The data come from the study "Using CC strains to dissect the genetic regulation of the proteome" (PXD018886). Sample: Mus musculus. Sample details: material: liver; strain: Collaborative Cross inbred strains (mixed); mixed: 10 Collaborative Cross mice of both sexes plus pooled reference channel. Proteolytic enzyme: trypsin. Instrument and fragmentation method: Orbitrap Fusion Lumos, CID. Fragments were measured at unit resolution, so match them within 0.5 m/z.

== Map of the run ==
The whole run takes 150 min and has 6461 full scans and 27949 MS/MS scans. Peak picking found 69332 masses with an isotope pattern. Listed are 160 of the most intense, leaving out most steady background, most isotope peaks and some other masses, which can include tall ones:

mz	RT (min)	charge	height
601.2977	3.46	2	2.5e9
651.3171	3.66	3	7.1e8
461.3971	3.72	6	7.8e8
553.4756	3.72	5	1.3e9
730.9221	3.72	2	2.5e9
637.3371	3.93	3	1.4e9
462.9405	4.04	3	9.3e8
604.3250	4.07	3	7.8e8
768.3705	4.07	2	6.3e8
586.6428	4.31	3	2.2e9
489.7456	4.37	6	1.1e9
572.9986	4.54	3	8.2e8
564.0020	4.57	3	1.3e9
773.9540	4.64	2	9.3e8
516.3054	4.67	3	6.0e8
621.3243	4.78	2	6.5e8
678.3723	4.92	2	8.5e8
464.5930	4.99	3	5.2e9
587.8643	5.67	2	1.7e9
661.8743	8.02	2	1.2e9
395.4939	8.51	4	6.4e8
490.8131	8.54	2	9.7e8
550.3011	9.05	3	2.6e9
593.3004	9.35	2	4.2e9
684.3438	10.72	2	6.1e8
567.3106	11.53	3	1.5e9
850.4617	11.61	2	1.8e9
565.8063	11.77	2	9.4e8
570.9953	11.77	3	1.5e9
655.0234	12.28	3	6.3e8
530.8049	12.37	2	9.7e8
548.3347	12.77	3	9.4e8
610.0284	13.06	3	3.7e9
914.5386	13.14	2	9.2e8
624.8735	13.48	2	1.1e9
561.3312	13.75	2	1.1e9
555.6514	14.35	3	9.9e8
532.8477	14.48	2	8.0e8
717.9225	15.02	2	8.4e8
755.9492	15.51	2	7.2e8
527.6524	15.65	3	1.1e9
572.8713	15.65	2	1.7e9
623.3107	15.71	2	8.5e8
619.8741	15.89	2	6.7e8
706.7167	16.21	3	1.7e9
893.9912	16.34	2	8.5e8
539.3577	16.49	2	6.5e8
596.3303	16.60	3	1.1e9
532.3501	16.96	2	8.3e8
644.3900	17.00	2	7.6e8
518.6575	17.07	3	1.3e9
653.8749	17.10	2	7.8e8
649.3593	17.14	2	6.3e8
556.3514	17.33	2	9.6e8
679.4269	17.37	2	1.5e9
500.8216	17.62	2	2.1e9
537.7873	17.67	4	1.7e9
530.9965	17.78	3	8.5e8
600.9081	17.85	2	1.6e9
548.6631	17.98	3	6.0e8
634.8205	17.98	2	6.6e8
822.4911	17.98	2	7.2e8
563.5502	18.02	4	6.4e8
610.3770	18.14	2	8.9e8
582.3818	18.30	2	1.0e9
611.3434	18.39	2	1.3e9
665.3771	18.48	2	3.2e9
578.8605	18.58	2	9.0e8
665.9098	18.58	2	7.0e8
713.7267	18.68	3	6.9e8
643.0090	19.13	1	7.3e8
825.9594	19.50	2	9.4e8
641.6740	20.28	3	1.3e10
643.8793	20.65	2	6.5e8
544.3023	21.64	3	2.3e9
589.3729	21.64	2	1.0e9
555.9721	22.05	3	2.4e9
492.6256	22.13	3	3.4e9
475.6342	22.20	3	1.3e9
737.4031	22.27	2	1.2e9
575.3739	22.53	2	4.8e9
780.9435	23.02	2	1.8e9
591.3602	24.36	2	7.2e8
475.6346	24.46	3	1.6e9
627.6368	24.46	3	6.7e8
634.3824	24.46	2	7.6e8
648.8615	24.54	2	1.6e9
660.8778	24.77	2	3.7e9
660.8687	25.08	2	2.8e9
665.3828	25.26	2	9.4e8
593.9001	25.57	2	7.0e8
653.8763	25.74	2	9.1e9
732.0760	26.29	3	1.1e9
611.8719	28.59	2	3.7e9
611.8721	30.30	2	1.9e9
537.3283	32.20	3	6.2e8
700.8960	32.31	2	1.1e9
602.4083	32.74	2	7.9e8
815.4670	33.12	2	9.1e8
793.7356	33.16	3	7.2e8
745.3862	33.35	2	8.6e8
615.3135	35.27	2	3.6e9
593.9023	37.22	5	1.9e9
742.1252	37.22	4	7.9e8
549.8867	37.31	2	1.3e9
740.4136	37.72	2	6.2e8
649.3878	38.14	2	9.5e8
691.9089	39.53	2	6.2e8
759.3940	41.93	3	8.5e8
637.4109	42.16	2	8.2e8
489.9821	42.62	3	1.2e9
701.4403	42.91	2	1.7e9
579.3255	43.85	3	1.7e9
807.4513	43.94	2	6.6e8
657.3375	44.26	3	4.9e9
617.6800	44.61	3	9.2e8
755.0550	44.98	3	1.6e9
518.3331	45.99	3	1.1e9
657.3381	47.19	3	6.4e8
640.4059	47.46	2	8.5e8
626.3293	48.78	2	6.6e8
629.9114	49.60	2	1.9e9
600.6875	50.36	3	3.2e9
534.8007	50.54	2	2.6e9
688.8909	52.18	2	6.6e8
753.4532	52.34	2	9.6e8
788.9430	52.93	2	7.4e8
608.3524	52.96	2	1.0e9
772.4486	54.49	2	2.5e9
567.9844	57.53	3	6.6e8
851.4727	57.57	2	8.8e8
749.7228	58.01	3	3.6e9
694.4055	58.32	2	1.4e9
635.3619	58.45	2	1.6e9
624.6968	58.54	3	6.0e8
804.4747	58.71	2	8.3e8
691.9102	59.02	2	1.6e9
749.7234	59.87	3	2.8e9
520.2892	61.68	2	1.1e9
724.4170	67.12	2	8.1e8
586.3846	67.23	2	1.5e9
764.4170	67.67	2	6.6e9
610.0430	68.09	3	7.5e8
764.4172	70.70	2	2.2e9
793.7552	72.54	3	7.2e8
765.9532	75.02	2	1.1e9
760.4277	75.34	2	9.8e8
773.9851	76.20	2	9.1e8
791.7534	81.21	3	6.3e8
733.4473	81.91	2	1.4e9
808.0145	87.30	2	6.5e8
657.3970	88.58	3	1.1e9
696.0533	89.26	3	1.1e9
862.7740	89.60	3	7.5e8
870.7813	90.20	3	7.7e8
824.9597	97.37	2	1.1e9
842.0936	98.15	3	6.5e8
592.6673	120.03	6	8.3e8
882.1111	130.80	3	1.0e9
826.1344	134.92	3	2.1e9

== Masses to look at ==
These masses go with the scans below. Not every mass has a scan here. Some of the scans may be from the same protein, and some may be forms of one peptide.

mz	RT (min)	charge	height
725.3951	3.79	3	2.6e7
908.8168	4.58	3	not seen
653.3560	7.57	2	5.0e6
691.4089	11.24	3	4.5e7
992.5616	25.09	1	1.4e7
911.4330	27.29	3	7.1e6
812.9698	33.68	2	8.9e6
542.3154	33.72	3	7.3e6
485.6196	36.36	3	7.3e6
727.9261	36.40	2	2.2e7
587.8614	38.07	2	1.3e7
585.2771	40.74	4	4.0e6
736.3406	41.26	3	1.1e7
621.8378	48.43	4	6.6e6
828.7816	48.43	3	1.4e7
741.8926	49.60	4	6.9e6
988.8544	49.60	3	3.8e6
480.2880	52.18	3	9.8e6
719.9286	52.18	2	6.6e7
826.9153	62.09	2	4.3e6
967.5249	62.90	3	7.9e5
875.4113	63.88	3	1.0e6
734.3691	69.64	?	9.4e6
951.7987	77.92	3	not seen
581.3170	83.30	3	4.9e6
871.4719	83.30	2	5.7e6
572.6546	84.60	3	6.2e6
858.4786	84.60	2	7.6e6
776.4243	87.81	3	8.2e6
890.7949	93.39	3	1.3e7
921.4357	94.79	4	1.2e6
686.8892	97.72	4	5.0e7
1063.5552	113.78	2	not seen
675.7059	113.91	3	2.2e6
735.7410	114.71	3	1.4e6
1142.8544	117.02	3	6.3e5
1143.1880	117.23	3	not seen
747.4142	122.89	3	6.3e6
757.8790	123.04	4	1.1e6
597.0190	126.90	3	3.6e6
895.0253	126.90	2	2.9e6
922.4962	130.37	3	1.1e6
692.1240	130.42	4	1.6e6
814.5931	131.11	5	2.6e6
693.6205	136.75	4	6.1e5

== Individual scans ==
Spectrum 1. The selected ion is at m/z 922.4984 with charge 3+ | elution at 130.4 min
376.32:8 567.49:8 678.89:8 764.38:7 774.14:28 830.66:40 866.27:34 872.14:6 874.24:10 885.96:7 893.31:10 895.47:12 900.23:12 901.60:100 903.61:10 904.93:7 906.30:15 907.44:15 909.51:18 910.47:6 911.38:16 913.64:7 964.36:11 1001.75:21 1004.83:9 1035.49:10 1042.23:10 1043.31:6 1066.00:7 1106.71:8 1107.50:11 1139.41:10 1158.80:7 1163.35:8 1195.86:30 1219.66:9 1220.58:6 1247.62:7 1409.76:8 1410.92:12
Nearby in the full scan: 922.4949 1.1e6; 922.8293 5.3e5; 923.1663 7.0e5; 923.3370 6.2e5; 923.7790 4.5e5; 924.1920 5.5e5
Likeliest peptide: [TMT6plex]-FPPATENFLYHLAAAEQM[Oxidation]LK[TMT6plex]
Confidence in the match: 0.99
Not ruled out: none found
Peak identities:
901.60,b14^2+
830.66,b12^2+
866.27,b13^2+
1195.86,b19^2+
774.14,b11^2+
1001.75,b16^2+
964.36,y6
893.31,y5
1139.41,b18^2+
1035.49,y7
1219.66,y9
567.49,b8^2+
1106.71,y8
376.32,y1
678.89,y10^2+
1409.76,b10
764.38,y4
1066.00,b17^2+
1220.58,y9 isotope

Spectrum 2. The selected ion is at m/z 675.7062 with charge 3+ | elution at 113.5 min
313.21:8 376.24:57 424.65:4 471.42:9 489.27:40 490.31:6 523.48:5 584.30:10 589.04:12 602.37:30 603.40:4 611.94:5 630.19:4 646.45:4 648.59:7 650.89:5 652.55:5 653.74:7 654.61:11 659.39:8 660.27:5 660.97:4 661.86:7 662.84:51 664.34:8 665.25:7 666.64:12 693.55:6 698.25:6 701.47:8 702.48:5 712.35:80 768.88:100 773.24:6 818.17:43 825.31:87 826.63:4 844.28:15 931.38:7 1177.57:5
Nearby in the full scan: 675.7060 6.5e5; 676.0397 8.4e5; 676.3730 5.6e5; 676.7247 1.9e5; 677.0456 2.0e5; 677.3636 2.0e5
Likeliest peptide: [TMT6plex]-DLDTVASDMM[Oxidation]VLLK[TMT6plex]
Confidence in the match: 0.98
Not ruled out: none found
Peak identities:
768.88,b12^2+
825.31,b13^2+
712.35,b11^2+
376.24,y1
662.84,b10^2+
489.27,y2
602.37,y3
844.28,b6
589.04,b9^2+
584.30,y3-H2O
471.42,y2-H2O
701.47,y4
931.38,b7
653.74,b10-H2O^2+
773.24,b5
1177.57,b9
702.48,y4 isotope
424.65,y5^2+
603.40,y3 isotope

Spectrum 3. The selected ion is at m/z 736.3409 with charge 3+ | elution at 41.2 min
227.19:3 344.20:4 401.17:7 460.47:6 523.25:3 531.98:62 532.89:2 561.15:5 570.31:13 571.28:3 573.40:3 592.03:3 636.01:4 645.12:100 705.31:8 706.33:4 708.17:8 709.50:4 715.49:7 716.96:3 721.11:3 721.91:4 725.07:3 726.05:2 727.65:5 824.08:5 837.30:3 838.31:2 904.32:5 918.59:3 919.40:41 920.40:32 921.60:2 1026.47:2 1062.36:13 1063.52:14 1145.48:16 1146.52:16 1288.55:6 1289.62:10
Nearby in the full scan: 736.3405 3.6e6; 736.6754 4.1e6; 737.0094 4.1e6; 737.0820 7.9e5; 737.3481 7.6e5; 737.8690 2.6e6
Likeliest peptide: [TMT6plex]-NPEYWPEPQEFC[Carbamidomethyl]PER
Confidence in the match: 0.99
Not ruled out: none found
Peak identities:
645.12,y10^2+
531.98,y8^2+
919.40,b5
1145.48,b7
570.31,b3
1062.36,y8
708.17,y5
705.31,a4
401.17,y3
1288.55,y10
561.15,y4
824.08,b11^2+
344.20,b1
571.28,b3 isotope
573.40,b7^2+
837.30,y6
838.31,y6 isotope

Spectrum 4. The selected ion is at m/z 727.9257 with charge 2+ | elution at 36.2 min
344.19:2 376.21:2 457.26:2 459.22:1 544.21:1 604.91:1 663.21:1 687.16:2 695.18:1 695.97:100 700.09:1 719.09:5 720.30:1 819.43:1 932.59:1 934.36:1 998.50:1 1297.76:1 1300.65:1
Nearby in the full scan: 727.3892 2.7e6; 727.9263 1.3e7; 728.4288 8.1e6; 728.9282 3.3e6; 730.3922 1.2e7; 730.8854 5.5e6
Likeliest peptide: [TMT6plex]-NISFQIM[Oxidation]K[TMT6plex]
Confidence in the match: 0.90
Not ruled out: none found
Peak identities:
719.09,precursor-H2O^2+
457.26,b2
344.19,b1
376.21,y1
819.43,b5

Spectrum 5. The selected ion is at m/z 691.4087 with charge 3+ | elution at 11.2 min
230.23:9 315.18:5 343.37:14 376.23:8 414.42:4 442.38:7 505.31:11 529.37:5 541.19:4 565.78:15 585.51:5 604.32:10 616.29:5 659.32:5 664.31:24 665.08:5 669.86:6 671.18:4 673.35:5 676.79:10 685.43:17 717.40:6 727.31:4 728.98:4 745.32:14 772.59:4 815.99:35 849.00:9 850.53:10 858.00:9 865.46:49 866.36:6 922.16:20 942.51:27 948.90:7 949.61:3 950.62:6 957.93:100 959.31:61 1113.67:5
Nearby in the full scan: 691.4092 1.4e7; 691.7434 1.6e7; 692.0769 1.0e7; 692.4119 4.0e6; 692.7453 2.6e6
Likeliest peptide: [TMT6plex]-LVSSETQRPQLVEK[TMT6plex]
Confidence in the match: 0.99
Not ruled out: none found
Peak identities:
865.46,y13^2+
815.99,y12^2+
942.51,y6
664.31,y9^2+
685.43,precursor-H2O^3+
565.78,b8^2+
343.37,b1
745.32,b5
505.31,y2
604.32,y3
849.00,b13^2+
376.23,y1
442.38,b2
717.40,y4
529.37,b3
315.18,a1
616.29,b4
772.59,y11^2+
728.98,y10^2+
727.31,b5-H2O

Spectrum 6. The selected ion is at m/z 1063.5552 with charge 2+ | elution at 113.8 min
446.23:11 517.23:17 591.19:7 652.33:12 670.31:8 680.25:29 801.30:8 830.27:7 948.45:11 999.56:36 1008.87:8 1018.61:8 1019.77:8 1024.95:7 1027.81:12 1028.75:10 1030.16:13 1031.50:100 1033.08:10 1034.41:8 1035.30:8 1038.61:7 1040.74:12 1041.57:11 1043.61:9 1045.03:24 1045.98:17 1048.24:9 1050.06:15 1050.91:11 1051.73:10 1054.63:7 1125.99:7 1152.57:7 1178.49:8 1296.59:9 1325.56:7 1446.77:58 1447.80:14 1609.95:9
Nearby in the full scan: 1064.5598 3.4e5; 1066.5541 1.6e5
Likeliest peptide: [TMT6plex]-ESAYPNSSLFMFFK[TMT6plex]
Confidence in the match: 0.90
Not ruled out: none found
Peak identities:
1446.77,y10
680.25,b4
517.23,b3
1447.80,y10 isotope
652.33,a4 or y3-H2O
446.23,b2
948.45,y5
1609.95,y11
1043.61,y6-H2O
1178.49,b9
670.31,y3
801.30,y4
1054.63,precursor-H2O^2+
1325.56,b10

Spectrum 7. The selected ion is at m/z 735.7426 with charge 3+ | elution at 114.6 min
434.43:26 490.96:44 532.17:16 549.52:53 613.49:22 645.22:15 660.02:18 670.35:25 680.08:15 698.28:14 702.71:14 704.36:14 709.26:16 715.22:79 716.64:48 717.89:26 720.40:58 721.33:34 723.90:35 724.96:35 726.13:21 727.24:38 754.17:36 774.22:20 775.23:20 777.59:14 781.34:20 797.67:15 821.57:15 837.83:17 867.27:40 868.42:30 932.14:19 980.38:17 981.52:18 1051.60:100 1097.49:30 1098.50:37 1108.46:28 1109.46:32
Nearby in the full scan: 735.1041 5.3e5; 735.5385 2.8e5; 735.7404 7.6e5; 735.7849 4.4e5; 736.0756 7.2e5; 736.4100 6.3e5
Likeliest peptide: [TMT6plex]-PSPDQIIQPLLELDQNR
Confidence in the match: 0.85
Not ruled out: something unlisted, probability 0.15
Peak identities:
549.52,y9^2+
716.64,b11^2+
867.27,b6
754.17,b5
1097.49,y9
1108.46,b8
670.35,y11^2+
613.49,y10^2+
774.22,y6
781.34,b12^2+ or y13-H2O^2+
660.02,b10^2+
837.83,b13^2+
980.38,b7
532.17,y4
645.22,y5

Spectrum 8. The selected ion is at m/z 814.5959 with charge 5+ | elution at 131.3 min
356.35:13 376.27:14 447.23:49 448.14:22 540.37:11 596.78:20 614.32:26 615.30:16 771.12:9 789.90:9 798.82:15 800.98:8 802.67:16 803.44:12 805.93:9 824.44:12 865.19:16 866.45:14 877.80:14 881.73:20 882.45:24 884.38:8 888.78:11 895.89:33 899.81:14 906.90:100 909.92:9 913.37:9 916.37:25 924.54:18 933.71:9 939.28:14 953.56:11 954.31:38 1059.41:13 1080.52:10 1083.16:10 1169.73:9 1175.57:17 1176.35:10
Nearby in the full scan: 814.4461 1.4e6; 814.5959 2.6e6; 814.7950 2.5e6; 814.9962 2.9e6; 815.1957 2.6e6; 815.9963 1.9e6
Likeliest peptide: not identified

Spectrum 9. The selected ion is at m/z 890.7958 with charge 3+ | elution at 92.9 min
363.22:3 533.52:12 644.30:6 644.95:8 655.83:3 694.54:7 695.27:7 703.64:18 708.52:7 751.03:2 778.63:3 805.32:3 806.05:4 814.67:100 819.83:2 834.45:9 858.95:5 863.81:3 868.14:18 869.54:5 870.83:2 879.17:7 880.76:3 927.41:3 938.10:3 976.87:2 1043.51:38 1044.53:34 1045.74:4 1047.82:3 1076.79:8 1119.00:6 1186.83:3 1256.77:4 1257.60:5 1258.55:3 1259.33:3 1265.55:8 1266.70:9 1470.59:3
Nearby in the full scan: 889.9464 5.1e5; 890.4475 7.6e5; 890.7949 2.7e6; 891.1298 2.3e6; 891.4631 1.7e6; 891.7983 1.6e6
Likeliest peptide: none found

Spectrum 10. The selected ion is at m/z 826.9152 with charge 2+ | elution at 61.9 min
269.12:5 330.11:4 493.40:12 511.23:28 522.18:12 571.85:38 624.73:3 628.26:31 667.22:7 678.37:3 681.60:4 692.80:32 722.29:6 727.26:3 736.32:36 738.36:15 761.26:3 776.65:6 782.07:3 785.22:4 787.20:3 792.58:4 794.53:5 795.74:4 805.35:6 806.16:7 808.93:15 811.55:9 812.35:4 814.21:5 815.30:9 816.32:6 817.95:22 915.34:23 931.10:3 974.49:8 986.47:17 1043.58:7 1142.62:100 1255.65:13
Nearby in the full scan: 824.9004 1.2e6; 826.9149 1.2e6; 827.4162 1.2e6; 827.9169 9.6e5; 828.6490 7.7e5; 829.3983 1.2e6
Likeliest peptide: [TMT6plex]-SPSAEDVAGVLESY
Confidence in the match: 0.99
Not ruled out: none found
Peak identities:
1142.62,b10
511.23,y4
915.34,b7
817.95,precursor-H2O^2+
986.47,b8
738.36,y7
1255.65,b11
667.22,y6
1043.58,b9
269.12,y2

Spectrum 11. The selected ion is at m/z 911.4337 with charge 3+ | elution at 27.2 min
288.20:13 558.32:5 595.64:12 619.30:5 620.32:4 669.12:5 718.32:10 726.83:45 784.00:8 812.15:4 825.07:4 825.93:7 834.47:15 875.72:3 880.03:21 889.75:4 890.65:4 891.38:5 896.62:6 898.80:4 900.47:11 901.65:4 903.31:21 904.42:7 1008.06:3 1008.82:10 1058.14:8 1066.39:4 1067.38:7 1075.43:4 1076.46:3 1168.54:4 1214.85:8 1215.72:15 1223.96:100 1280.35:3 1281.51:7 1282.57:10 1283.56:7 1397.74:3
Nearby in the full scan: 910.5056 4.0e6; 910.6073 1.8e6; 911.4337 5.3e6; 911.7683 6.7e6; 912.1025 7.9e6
Likeliest peptide: [TMT6plex]-RGDFANANNFDNTYGQVSEDLR
Confidence in the match: 0.99
Not ruled out: none found
Peak identities:
726.83,b11^2+
903.31,y8
288.20,y2
595.64,b9^2+
718.32,y6
904.42,y8 isotope
1281.51,y11
619.30,y5
558.32,b3
1066.39,y9
1075.43,b8
1008.06,b16^2+

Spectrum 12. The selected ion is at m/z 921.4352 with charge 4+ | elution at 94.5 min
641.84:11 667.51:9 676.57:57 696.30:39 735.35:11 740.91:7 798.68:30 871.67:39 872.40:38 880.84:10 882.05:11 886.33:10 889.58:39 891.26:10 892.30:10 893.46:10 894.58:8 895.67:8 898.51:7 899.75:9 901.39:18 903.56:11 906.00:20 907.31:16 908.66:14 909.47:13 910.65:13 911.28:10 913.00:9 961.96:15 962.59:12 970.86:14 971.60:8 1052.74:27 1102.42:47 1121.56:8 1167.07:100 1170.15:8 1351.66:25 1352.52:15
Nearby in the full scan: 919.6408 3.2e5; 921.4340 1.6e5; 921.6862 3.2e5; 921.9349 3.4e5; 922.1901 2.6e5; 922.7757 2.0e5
Likeliest peptide: [TMT6plex]-LC[Carbamidomethyl]MAALSHQPQEFPTYVEPTNDEIC[Carbamidomethyl]EAFR
Confidence in the match: 0.90
Not ruled out: none found
Peak identities:
676.57,y11^2+
1102.42,b17^2+
889.58,b6
798.68,b12^2+
1052.74,b16^2+
1351.66,y11
907.31,y7-NH3
961.96,b15-H2O^2+ or y16-H2O^2+
1352.52,y11 isotope
970.86,y16^2+ or b15^2+
740.91,y12^2+

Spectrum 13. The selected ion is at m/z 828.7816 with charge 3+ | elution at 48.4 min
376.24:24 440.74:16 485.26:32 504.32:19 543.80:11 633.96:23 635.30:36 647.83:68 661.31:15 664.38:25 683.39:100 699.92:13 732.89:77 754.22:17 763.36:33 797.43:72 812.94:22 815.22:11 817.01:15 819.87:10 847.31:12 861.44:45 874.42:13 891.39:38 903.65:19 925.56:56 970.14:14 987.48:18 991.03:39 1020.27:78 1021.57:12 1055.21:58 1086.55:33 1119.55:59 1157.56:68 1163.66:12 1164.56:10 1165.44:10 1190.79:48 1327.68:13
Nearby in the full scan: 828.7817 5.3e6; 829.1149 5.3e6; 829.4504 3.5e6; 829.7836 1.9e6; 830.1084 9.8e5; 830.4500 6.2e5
Likeliest peptide: [TMT6plex]-QEQVTTAVAHAVEQQMQK[TMT6plex]
Confidence in the match: 0.99
Not ruled out: none found
Peak identities:
683.39,b11^2+
732.89,b12^2+
797.43,b13^2+ or b5-H2O
647.83,b10^2+
1157.56,b9
1119.55,y7
1055.21,b17^2+
925.56,b15^2+
1190.79,y8
861.44,b14^2+
991.03,b16^2+
891.39,y5
635.30,y3
763.36,y4
1086.55,b8
664.38,y9^2+
376.24,y1
504.32,y2
987.48,b7
1327.68,y9
699.92,y10^2+
874.42,y5-NH3
543.80,b8^2+

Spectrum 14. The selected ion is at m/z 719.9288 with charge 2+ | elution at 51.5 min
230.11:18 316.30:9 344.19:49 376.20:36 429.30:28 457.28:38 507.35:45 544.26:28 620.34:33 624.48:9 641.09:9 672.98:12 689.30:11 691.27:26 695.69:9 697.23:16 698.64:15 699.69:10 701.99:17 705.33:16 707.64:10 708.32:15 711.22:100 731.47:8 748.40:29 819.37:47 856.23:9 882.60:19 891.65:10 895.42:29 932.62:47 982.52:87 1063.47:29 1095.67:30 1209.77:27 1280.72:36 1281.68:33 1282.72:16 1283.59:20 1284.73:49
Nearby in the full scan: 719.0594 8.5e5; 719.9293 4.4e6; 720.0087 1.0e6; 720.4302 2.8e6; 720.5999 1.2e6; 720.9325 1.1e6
Relative to scan 4, this peptide measures about 15.99 Da lighter. Shared peaks include that scan's b1, b2, b5 and y1.
Likeliest peptide: [TMT6plex]-NISFQIMK[TMT6plex]
Confidence in the match: 0.99
Not ruled out: none found
Peak identities:
711.22,precursor-H2O^2+
982.52,y6
344.19,b1
932.62,b6
819.37,b5
507.35,y2
457.28,b2
376.20,y1
620.34,y3
1095.67,y7
895.42,y5
1063.47,b7
748.40,y4
429.30,a2
544.26,b3
691.27,b4
316.30,a1
731.47,y4-NH3

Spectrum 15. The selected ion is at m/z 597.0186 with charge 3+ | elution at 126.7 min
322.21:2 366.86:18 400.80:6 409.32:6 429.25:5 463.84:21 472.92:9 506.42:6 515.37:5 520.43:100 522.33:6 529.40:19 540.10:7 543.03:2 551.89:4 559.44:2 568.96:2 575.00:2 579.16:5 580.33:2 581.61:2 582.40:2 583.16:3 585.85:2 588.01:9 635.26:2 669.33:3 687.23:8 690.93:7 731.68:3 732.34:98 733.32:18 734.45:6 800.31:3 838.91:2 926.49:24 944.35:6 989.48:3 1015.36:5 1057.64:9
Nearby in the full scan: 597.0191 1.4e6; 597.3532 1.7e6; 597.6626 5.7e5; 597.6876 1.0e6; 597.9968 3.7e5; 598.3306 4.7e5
Likeliest peptide: [TMT6plex]-QESILGSIPLLSFR
Confidence in the match: 0.99
Not ruled out: none found
Peak identities:
520.43,b8-H2O^2+
732.34,y6
926.49,b7-H2O
463.84,b7-H2O^2+
529.40,b8^2+
733.32,y6 isotope
366.86,y6^2+
1057.64,b8
472.92,b7^2+
687.23,b4
690.93,b11^2+
522.33,y4
944.35,b7
409.32,y3
551.89,y10^2+
800.31,b5
669.33,b4-H2O
989.48,y9
322.21,y2
635.26,y5

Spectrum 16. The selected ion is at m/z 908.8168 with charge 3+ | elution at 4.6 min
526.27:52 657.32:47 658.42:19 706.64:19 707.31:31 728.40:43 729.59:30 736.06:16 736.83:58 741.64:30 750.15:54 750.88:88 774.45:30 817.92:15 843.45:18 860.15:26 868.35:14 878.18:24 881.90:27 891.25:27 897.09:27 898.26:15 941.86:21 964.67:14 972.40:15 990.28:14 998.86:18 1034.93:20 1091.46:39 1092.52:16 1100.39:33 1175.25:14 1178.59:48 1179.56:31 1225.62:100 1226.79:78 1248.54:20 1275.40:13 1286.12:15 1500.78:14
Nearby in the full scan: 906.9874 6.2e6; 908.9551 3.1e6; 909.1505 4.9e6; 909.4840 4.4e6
Likeliest peptide: [TMT6plex]-PAQPPNAGESPHSPGVEDAPIAK[TMT6plex]
Confidence in the match: 0.99
Not ruled out: none found
Peak identities:
1225.62,y10
1226.79,y10 isotope
750.15,b13^2+
526.27,b3
1178.59,b10
657.32,y4
728.40,y5
1091.46,b9
1100.39,y20^2+
1179.56,b10 isotope
707.31,b12^2+
881.90,y15^2+
941.86,b17^2+
1034.93,b19^2+
658.42,y4 isotope
843.45,y6
998.86,b18^2+
1092.52,b9 isotope
972.40,y7
817.92,y14^2+
868.35,b16-NH3^2+ or b16-H2O^2+
1175.25,b22^2+

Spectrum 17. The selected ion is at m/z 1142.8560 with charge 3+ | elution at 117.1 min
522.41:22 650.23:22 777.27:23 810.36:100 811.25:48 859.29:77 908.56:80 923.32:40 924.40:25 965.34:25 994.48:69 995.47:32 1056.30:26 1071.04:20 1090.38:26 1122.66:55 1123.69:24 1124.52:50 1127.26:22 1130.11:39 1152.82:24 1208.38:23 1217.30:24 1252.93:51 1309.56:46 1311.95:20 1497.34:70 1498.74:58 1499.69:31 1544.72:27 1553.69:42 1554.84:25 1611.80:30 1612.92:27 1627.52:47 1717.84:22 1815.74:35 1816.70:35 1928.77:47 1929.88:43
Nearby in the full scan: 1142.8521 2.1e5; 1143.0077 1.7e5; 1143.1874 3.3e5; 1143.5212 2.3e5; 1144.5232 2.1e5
Likeliest peptide: [TMT6plex]-APAQENSYDC[Carbamidomethyl]GMYVIC[Carbamidomethyl]NTEALC[Carbamidomethyl]QSLFR
Confidence in the match: 0.90
Not ruled out: none found
Peak identities:
810.36,y6
908.56,b14^2+
859.29,b13^2+
994.48,y8
1498.74,y12
1252.93,b20^2+
811.25,y6 isotope
1928.77,b15
1309.56,b21^2+
1929.88,b15 isotope
923.32,y7
1816.70,b14 isotope
1815.74,b14
995.47,y8 isotope
1499.69,y12 isotope
1611.80,y13
1612.92,y13 isotope
1090.38,b8
924.40,y7 isotope
965.34,b15^2+
1152.82,b18^2+
1217.30,b19^2+
777.27,b12^2+
522.41,y4
650.23,y5

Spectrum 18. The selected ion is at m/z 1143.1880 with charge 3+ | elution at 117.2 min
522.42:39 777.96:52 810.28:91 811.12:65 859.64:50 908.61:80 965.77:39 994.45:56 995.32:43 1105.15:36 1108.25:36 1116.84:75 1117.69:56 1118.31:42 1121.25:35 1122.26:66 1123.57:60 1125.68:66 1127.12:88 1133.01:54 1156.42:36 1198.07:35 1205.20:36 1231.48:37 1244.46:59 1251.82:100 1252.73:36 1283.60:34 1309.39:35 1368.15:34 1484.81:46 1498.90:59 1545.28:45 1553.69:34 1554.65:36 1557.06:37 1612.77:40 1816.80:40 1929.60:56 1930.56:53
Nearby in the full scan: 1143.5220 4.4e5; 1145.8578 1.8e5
Likeliest peptide: [TMT6plex]-APAQENSYDC[Carbamidomethyl]GMYVIC[Carbamidomethyl]NTEALC[Carbamidomethyl]QSLFR via the M+1 peak
Confidence in the match: 0.75
Not ruled out: [TMT6plex]-APAQEN[Deamidated]SYDC[Carbamidomethyl]GMYVIC[Carbamidomethyl]NTEALC[Carbamidomethyl]QSLFR, probability 0.10; something unlisted, probability 0.15
Peak identities, taking the likeliest candidate:
810.28,y6
908.61,b14^2+
1123.57,y9
1498.90,y12
994.45,y8
995.32,y8 isotope
522.42,y4
1309.39,b21^2+

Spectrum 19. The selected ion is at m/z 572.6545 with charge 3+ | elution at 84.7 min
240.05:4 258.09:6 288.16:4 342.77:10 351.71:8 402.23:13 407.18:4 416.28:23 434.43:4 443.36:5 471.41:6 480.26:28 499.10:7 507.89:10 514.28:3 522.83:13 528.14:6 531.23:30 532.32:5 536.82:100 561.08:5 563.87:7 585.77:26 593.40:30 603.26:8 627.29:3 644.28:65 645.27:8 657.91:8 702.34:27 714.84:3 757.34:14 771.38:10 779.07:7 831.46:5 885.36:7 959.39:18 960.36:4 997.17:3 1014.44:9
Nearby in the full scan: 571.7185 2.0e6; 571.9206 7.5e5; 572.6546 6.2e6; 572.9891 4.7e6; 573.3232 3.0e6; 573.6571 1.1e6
Likeliest peptide: [TMT6plex]-SANTVEQIIENLR
Confidence in the match: 0.99
Not ruled out: none found
Peak identities:
536.82,b8^2+
644.28,y5
531.23,y4
593.40,b9^2+
480.26,b7^2+
702.34,b5
416.28,b6^2+
959.39,b7
757.34,y6
402.23,y3
507.89,y8^2+
771.38,b12^2+
1014.44,y8
603.26,b4
351.71,b5^2+
645.27,y5 isotope
657.91,b10^2+
885.36,y7
532.32,y4 isotope
831.46,b6
443.36,y7^2+
288.16,y2
407.18,b6-H2O^2+
960.36,b7 isotope
627.29,y5-NH3
714.84,b11^2+

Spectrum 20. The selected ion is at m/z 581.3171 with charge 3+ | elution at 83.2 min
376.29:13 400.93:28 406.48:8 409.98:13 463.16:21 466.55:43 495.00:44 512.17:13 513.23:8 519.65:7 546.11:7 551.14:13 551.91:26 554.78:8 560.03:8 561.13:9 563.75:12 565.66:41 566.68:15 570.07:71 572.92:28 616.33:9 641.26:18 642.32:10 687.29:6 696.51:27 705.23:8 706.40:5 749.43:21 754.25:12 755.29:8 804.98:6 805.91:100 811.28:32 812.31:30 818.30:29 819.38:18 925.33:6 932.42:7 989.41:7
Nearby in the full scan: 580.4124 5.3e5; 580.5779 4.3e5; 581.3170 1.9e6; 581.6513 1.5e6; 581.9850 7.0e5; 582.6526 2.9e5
Likeliest peptide: [TMT6plex]-IC[Carbamidomethyl]TTLIGLEEHLN
Confidence in the match: 0.99
Not ruled out: none found
Peak identities:
805.91,b12^2+
570.07,y10^2+
495.00,b7^2+
466.55,b6^2+
811.28,y7
818.30,b5
463.16,y8^2+
819.38,b5 isotope
641.26,y5
551.14,b8^2+
512.17,y4
754.25,y6
642.32,y5 isotope
616.33,b9^2+
705.23,b4
519.65,y9^2+
687.29,b4-H2O

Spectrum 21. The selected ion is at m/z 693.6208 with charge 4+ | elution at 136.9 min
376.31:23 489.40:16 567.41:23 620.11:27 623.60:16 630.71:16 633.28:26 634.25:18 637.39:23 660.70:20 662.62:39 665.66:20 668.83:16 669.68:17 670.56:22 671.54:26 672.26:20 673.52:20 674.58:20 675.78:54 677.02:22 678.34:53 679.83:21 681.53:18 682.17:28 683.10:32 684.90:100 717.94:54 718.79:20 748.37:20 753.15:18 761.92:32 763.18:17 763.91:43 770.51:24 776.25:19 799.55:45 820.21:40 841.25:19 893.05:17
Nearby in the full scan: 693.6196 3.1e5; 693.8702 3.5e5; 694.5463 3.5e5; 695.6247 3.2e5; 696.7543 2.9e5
Likeliest peptide: [TMT6plex]-FPPATENFLYHLAAAEQMLK[TMT6plex] plus a sodium ion in place of a proton (+21.982 Da), site not determined
Confidence in the match: 0.90
Not ruled out: none found
Peak identities:
820.21,y12^2+
682.17,y10^2+
376.31,y1
748.37,y4
489.40,y2

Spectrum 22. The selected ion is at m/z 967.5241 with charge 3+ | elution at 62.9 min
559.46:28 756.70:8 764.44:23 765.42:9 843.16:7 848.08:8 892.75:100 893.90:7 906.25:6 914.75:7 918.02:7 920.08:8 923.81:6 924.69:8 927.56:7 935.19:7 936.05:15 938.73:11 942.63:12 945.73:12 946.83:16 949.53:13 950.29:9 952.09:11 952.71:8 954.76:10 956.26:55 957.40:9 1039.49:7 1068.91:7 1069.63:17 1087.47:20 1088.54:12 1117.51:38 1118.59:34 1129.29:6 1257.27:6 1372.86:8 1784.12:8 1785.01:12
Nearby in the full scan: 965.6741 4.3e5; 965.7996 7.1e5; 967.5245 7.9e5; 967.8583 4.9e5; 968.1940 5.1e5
Likeliest peptide: [TMT6plex]-SMPTVTQIPLEGSNVPQQPQYK[TMT6plex]
Confidence in the match: 0.60
Not ruled out: something unlisted, probability 0.40
Peak identities:
892.75,b15^2+ or y5
956.26,b7-H2O
1117.51,y7
1118.59,y7 isotope
559.46,y7^2+
764.44,y4
1087.47,b8
1088.54,b8 isotope
765.42,y4 isotope
957.40,b7-H2O isotope
1784.12,b15
1068.91,b18^2+
843.16,b14^2+

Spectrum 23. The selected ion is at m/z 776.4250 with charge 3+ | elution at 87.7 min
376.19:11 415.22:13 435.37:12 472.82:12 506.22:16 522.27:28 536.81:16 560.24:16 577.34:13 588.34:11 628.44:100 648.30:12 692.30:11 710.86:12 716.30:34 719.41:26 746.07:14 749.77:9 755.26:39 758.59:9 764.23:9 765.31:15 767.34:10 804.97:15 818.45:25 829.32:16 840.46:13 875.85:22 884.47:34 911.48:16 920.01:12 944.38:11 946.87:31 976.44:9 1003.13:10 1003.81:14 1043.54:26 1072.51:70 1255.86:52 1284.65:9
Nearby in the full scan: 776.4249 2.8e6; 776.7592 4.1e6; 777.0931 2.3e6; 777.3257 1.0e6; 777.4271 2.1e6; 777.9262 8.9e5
Likeliest peptide: [TMT6plex]-ISSAQLDQPDPGAVAAAAIFR
Confidence in the match: 0.99
Not ruled out: none found
Peak identities:
628.44,y13^2+
1072.51,b8
755.26,b13^2+
716.30,b5
946.87,b18^2+
522.27,y11^2+
719.41,y7
1043.54,y11
818.45,y8
875.85,b16^2+
506.22,y4
911.48,b17^2+
829.32,b6
560.24,y5-NH3 or a4
804.97,b14^2+
1003.81,b19^2+
577.34,y5
840.46,b15^2+
415.22,b6^2+
648.30,y6
472.82,b7^2+
710.86,b12-H2O^2+
588.34,b4
944.38,b7
692.30,y14^2+
1284.65,b10
749.77,y15^2+

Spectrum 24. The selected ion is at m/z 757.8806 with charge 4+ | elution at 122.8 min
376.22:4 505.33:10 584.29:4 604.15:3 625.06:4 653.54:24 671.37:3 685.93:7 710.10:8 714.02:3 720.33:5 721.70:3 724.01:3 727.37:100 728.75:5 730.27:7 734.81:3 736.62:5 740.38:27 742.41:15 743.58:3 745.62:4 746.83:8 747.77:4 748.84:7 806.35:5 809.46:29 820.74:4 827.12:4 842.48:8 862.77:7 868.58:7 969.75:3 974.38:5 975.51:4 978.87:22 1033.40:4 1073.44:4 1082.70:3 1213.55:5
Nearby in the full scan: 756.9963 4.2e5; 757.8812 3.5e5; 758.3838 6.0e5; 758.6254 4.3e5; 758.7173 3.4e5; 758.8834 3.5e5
Likeliest peptide: none found

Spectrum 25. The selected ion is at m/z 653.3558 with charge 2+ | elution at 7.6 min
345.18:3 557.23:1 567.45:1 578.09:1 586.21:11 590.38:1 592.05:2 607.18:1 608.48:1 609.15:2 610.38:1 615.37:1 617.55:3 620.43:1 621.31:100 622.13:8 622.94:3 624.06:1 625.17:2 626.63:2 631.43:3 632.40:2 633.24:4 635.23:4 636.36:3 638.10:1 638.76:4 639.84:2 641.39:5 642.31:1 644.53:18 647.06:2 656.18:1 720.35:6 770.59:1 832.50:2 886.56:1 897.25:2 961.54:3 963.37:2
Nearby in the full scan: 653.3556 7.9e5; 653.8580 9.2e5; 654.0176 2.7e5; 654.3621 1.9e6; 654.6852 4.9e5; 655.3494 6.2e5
Likeliest peptide: [TMT6plex]-IQDVM[Oxidation]EGLR
Confidence in the match: 0.95
Not ruled out: none found
Peak identities:
621.31,y5
644.53,precursor-H2O^2+
586.21,b3
622.13,y5 isotope
720.35,y6
345.18,y3
961.54,b6
963.37,y8

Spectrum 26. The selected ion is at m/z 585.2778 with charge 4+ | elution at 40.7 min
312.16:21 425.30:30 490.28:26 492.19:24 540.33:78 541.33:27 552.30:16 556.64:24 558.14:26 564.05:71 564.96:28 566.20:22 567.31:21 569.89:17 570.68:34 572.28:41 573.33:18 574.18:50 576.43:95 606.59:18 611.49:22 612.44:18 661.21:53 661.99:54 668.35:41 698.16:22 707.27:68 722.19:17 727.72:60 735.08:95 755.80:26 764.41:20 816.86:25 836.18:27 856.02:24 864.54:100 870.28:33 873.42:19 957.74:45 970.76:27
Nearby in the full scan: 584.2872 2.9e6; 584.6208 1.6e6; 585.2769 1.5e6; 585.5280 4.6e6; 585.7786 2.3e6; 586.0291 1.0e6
Likeliest peptide: [TMT6plex]-DFTNYFGHLEGC[Carbamidomethyl]GADLHR
Confidence in the match: 0.99
Not ruled out: none found
Peak identities:
864.54,b13^2+
735.08,y13^2+
540.33,y4
564.05,y10^2+
707.27,b4
727.72,b10^2+
661.21,y12^2+
957.74,b15^2+
668.35,y6
870.28,b5
425.30,y3
541.33,y4 isotope
836.18,b12^2+
490.28,y13^3+
755.80,b11^2+
816.86,y14^2+
492.19,b2
611.49,y5
312.16,y2
873.42,y15^2+
606.59,b8^2+
722.19,b17^3+

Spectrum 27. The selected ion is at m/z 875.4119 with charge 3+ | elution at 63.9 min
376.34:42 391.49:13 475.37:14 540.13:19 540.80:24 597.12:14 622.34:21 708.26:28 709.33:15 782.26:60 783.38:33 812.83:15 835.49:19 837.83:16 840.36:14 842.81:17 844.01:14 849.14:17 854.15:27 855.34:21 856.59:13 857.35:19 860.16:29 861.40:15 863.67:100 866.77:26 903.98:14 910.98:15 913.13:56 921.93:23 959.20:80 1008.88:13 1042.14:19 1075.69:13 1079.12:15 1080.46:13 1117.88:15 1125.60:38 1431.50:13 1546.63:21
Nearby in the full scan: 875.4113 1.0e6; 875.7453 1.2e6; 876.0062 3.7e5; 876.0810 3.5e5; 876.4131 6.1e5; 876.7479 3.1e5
Likeliest peptide: NYLSMVGSC[Carbamidomethyl]C[Carbamidomethyl]TSANPTVC[Carbamidomethyl]FVK[TMT6plex]
Confidence in the match: 0.90
Not ruled out: none found
Peak identities:
863.67,b16-H2O^2+ or y5-H2O
959.20,y15^2+
782.26,y4
913.13,b17-H2O^2+
376.34,y1
783.38,y4 isotope
708.26,b6
622.34,y3
709.33,b6 isotope
812.83,b15-H2O^2+
1117.88,y18^2+
475.37,y2
1075.69,b19^2+
1431.50,b13
1008.88,y16^2+

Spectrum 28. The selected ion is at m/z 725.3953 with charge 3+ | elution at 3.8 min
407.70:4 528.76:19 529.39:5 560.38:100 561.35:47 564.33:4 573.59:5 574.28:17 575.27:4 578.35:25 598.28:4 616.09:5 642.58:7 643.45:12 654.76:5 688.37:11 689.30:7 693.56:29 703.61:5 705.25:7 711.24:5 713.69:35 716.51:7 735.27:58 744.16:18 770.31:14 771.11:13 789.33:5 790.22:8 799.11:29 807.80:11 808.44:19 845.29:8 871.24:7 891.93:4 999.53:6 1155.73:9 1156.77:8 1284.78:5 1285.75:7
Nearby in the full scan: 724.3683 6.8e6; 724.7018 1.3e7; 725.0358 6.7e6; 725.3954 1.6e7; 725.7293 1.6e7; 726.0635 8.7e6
Likeliest peptide: [TMT6plex]-ADGTPVTQGVETTQPSK[TMT6plex]
Confidence in the match: 0.99
Not ruled out: none found
Peak identities:
560.38,y3
735.27,b13-H2O^2+
561.35,y3 isotope
799.11,b14-H2O^2+
693.56,b12^2+
578.35,b10^2+
528.76,b9^2+
744.16,b13^2+
574.28,b4
770.31,b6
807.80,b14^2+
688.37,y4
1155.73,b10
1156.77,b10 isotope
1285.75,y10-H2O
999.53,b8
1284.78,b11
789.33,y5
575.27,b4 isotope

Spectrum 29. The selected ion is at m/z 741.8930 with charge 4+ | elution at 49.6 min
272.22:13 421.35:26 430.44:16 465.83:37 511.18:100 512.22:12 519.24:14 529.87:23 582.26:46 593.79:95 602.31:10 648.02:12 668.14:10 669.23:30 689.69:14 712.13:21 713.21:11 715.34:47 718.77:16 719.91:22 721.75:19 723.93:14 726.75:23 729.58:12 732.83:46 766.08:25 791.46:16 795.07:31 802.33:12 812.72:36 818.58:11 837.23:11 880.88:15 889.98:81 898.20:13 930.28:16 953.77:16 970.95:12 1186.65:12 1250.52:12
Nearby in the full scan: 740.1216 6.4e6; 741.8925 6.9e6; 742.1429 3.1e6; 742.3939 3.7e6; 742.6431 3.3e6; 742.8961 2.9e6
Likeliest peptide: [TMT6plex]-FAAPVSGAQQPSASAGAAAAAAAAASAPAAPR
Confidence in the match: 0.90
Not ruled out: none found
Peak identities:
511.18,y5
593.79,b10^2+
889.98,y22^2+
715.34,b5
582.26,y6
465.83,b8^2+
669.23,y7
529.87,b9^2+
718.77,y18^2+
953.77,y23^2+
880.88,y22-H2O^2+
519.24,b3
272.22,y2
970.95,b20^2+
1186.65,b10
1250.52,y30-NH3^2+ or y30-H2O^2+
512.22,y5 isotope
802.33,b6

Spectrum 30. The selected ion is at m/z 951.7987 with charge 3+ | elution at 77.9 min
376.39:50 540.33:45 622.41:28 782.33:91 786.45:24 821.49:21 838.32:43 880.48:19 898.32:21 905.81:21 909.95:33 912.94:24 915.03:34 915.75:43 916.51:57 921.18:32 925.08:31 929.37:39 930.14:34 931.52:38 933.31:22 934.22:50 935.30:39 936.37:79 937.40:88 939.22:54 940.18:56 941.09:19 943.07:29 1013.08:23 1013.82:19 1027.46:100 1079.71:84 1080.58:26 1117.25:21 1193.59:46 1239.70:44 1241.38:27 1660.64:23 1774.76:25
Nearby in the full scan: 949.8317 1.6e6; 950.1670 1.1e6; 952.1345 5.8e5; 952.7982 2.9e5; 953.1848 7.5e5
Against scan 27, this peptide measures about 229.16 Da heavier. The peaks in common include scan 27's y1, y3 and y4. Moved by the same mass: scan 27's b6 to 937.40, b13 to 1660.64.
Likeliest peptide: [TMT6plex]-NYLSMVGSC[Carbamidomethyl]C[Carbamidomethyl]TSANPTVC[Carbamidomethyl]FVK[TMT6plex]
Confidence in the match: 0.99
Not ruled out: none found
Peak identities:
1027.46,b17-H2O^2+
782.33,y4
937.40,b6
1079.71,y7
936.37,b15^2+
376.39,y1
1193.59,y8
540.33,y7^2+
1239.70,b20^2+
838.32,b5
622.41,y3
1241.38,b9
1080.58,y7 isotope
1774.76,b14
786.45,b12-H2O^2+
1660.64,b13
1117.25,y18^2+
821.49,b5-NH3

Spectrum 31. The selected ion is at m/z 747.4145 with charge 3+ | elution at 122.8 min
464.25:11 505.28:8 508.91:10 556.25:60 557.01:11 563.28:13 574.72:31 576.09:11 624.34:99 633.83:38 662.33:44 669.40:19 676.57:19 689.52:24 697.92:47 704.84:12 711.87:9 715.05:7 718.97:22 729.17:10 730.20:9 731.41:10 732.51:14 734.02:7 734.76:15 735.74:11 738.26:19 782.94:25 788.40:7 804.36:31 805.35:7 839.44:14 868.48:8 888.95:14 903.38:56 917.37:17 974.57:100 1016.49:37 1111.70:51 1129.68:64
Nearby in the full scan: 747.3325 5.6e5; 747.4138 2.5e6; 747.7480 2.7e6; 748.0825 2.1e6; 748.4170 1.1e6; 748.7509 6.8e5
Likeliest peptide: [TMT6plex]-C[Carbamidomethyl]DAIVDLIHGIQIVSTTR
Confidence in the match: 0.99
Not ruled out: none found
Peak identities:
974.57,y9
1129.68,b8
556.25,y10^2+
903.38,b6
1111.70,y10
662.33,b10^2+
633.83,b9^2+
1016.49,b7
804.36,y7
782.94,b12^2+
689.52,b4
718.97,b11^2+
676.57,y6
669.40,y12^2+
888.95,b14^2+
839.44,b13^2+
563.28,y5
464.25,y4
576.09,b3
508.91,b7^2+
868.48,y16^2+
505.28,b2
805.35,y7 isotope
788.40,b5

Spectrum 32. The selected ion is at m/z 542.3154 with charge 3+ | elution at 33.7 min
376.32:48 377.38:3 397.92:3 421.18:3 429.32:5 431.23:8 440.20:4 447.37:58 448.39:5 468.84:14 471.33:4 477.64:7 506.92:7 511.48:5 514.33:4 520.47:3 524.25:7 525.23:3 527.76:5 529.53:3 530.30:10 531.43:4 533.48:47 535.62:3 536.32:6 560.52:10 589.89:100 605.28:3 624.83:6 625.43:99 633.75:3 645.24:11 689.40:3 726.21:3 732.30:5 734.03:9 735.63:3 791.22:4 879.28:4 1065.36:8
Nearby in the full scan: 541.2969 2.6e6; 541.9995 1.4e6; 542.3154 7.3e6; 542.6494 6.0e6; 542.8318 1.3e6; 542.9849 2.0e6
Likeliest peptide: [TMT6plex]-GSATVSFGELAK[TMT6plex]
Confidence in the match: 0.99
Not ruled out: none found
Peak identities:
589.89,b10^2+
625.43,b11^2+
447.37,y2 or y6^2+
376.32,y1
533.48,b9^2+
468.84,b8^2+
645.24,b5
560.52,y3
429.32,y2-H2O
732.30,b6
440.20,b7^2+
377.38,y1 isotope
689.40,y4

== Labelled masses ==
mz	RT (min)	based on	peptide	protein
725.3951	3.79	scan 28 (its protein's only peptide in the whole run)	[TMT6plex]-ADGTPVTQGVETTQPSK[TMT6plex]	Igl (rests on one peptide)
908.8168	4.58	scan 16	[TMT6plex]-PAQPPNAGESPHSPGVEDAPIAK[TMT6plex]	Lima1
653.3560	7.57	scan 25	[TMT6plex]-IQDVM[Oxidation]EGLR	Plekha6
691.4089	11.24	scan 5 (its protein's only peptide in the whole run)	[TMT6plex]-LVSSETQRPQLVEK[TMT6plex]	Ears2 (rests on one peptide)
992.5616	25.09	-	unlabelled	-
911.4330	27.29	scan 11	[TMT6plex]-RGDFANANNFDNTYGQVSEDLR	Fga
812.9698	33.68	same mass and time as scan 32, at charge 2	[TMT6plex]-GSATVSFGELAK[TMT6plex]	Ndufaf5
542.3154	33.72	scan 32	[TMT6plex]-GSATVSFGELAK[TMT6plex]	Ndufaf5
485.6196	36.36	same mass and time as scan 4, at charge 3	[TMT6plex]-NISFQIM[Oxidation]K[TMT6plex]	Sult2a8
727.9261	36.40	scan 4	[TMT6plex]-NISFQIM[Oxidation]K[TMT6plex]	Sult2a8
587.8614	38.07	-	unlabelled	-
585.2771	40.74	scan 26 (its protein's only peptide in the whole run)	[TMT6plex]-DFTNYFGHLEGC[Carbamidomethyl]GADLHR	Zzef1 (rests on one peptide)
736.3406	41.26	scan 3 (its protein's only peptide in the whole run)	[TMT6plex]-NPEYWPEPQEFC[Carbamidomethyl]PER	Cyp3a25 (rests on one peptide)
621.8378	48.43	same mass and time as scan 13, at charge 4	[TMT6plex]-QEQVTTAVAHAVEQQMQK[TMT6plex]	Cherp
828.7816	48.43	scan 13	[TMT6plex]-QEQVTTAVAHAVEQQMQK[TMT6plex]	Cherp
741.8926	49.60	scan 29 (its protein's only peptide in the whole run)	[TMT6plex]-FAAPVSGAQQPSASAGAAAAAAAAASAPAAPR	Znrf2 (rests on one peptide)
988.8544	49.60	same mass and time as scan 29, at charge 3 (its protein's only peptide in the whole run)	[TMT6plex]-FAAPVSGAQQPSASAGAAAAAAAAASAPAAPR	Znrf2 (rests on one peptide)
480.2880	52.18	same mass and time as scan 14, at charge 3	[TMT6plex]-NISFQIMK[TMT6plex]	Sult2a8
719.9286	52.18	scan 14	[TMT6plex]-NISFQIMK[TMT6plex]	Sult2a8
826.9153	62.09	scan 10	[TMT6plex]-SPSAEDVAGVLESY	Hibch
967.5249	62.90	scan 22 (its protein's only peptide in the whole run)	[TMT6plex]-SMPTVTQIPLEGSNVPQQPQYK[TMT6plex] (uncertain)	Polr3b, if the peptide is right (rests on one peptide)
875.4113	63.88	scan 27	NYLSMVGSC[Carbamidomethyl]C[Carbamidomethyl]TSANPTVC[Carbamidomethyl]FVK[TMT6plex]	Gc
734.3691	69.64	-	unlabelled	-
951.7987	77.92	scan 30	[TMT6plex]-NYLSMVGSC[Carbamidomethyl]C[Carbamidomethyl]TSANPTVC[Carbamidomethyl]FVK[TMT6plex]	Gc
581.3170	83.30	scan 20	[TMT6plex]-IC[Carbamidomethyl]TTLIGLEEHLN	Tkfc
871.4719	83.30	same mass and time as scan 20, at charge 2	[TMT6plex]-IC[Carbamidomethyl]TTLIGLEEHLN	Tkfc
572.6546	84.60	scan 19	[TMT6plex]-SANTVEQIIENLR	Hibch
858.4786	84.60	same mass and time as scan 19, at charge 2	[TMT6plex]-SANTVEQIIENLR	Hibch
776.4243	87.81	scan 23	[TMT6plex]-ISSAQLDQPDPGAVAAAAIFR	Tkfc
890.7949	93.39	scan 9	unlabelled	-
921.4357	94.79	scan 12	[TMT6plex]-LC[Carbamidomethyl]MAALSHQPQEFPTYVEPTNDEIC[Carbamidomethyl]EAFR	Gc
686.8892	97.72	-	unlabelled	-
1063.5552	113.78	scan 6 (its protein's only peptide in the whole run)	[TMT6plex]-ESAYPNSSLFMFFK[TMT6plex]	Ttc39c (rests on one peptide)
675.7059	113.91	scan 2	[TMT6plex]-DLDTVASDMM[Oxidation]VLLK[TMT6plex]	Scpep1
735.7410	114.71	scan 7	[TMT6plex]-PSPDQIIQPLLELDQNR	Erc1
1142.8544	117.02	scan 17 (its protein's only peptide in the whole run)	[TMT6plex]-APAQENSYDC[Carbamidomethyl]GMYVIC[Carbamidomethyl]NTEALC[Carbamidomethyl]QSLFR	Senp8 (rests on one peptide)
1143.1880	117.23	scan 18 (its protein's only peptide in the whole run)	[TMT6plex]-APAQENSYDC[Carbamidomethyl]GMYVIC[Carbamidomethyl]NTEALC[Carbamidomethyl]QSLFR via the M+1 peak (uncertain)	Senp8 (rests on one peptide)
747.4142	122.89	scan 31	[TMT6plex]-C[Carbamidomethyl]DAIVDLIHGIQIVSTTR	Nup210
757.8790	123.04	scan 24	unlabelled	-
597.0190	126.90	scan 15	[TMT6plex]-QESILGSIPLLSFR	Plekha6
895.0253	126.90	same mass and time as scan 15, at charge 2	[TMT6plex]-QESILGSIPLLSFR	Plekha6
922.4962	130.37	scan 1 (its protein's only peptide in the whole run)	[TMT6plex]-FPPATENFLYHLAAAEQM[Oxidation]LK[TMT6plex]	Dennd10 (rests on one peptide)
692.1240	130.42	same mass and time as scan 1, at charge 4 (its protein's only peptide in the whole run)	[TMT6plex]-FPPATENFLYHLAAAEQM[Oxidation]LK[TMT6plex]	Dennd10 (rests on one peptide)
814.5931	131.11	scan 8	unlabelled	-
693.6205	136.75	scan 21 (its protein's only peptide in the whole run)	[TMT6plex]-FPPATENFLYHLAAAEQMLK[TMT6plex], carrying a sodium ion in place of a proton (+21.982 Da) at an undetermined site	Dennd10 (rests on one peptide)

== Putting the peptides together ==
- Scans 10 and 19: 2 peptides of 3-hydroxyisobutyryl-CoA hydrolase, mitochondrial (Hibch, Q8QZS1). These scans cover residues 233-246 and 272-284 of its 385 residues.
- Scans 12, 27 and 30: 2 peptides of Vitamin D-binding protein (Gc, P21614). These scans cover residues 121-149 and 181-201 of its 476 residues.
- Scans 15 and 25: 2 peptides of Pleckstrin homology domain-containing family A member 6 (Plekha6, Q7TQG1). These scans cover residues 97-110 and 729-737 of its 1173 residues.
- Scans 20 and 23: 2 peptides of Triokinase/FMN cyclase (Tkfc, Q8VC30). These scans cover residues 381-393 and 547-567 of its 578 residues.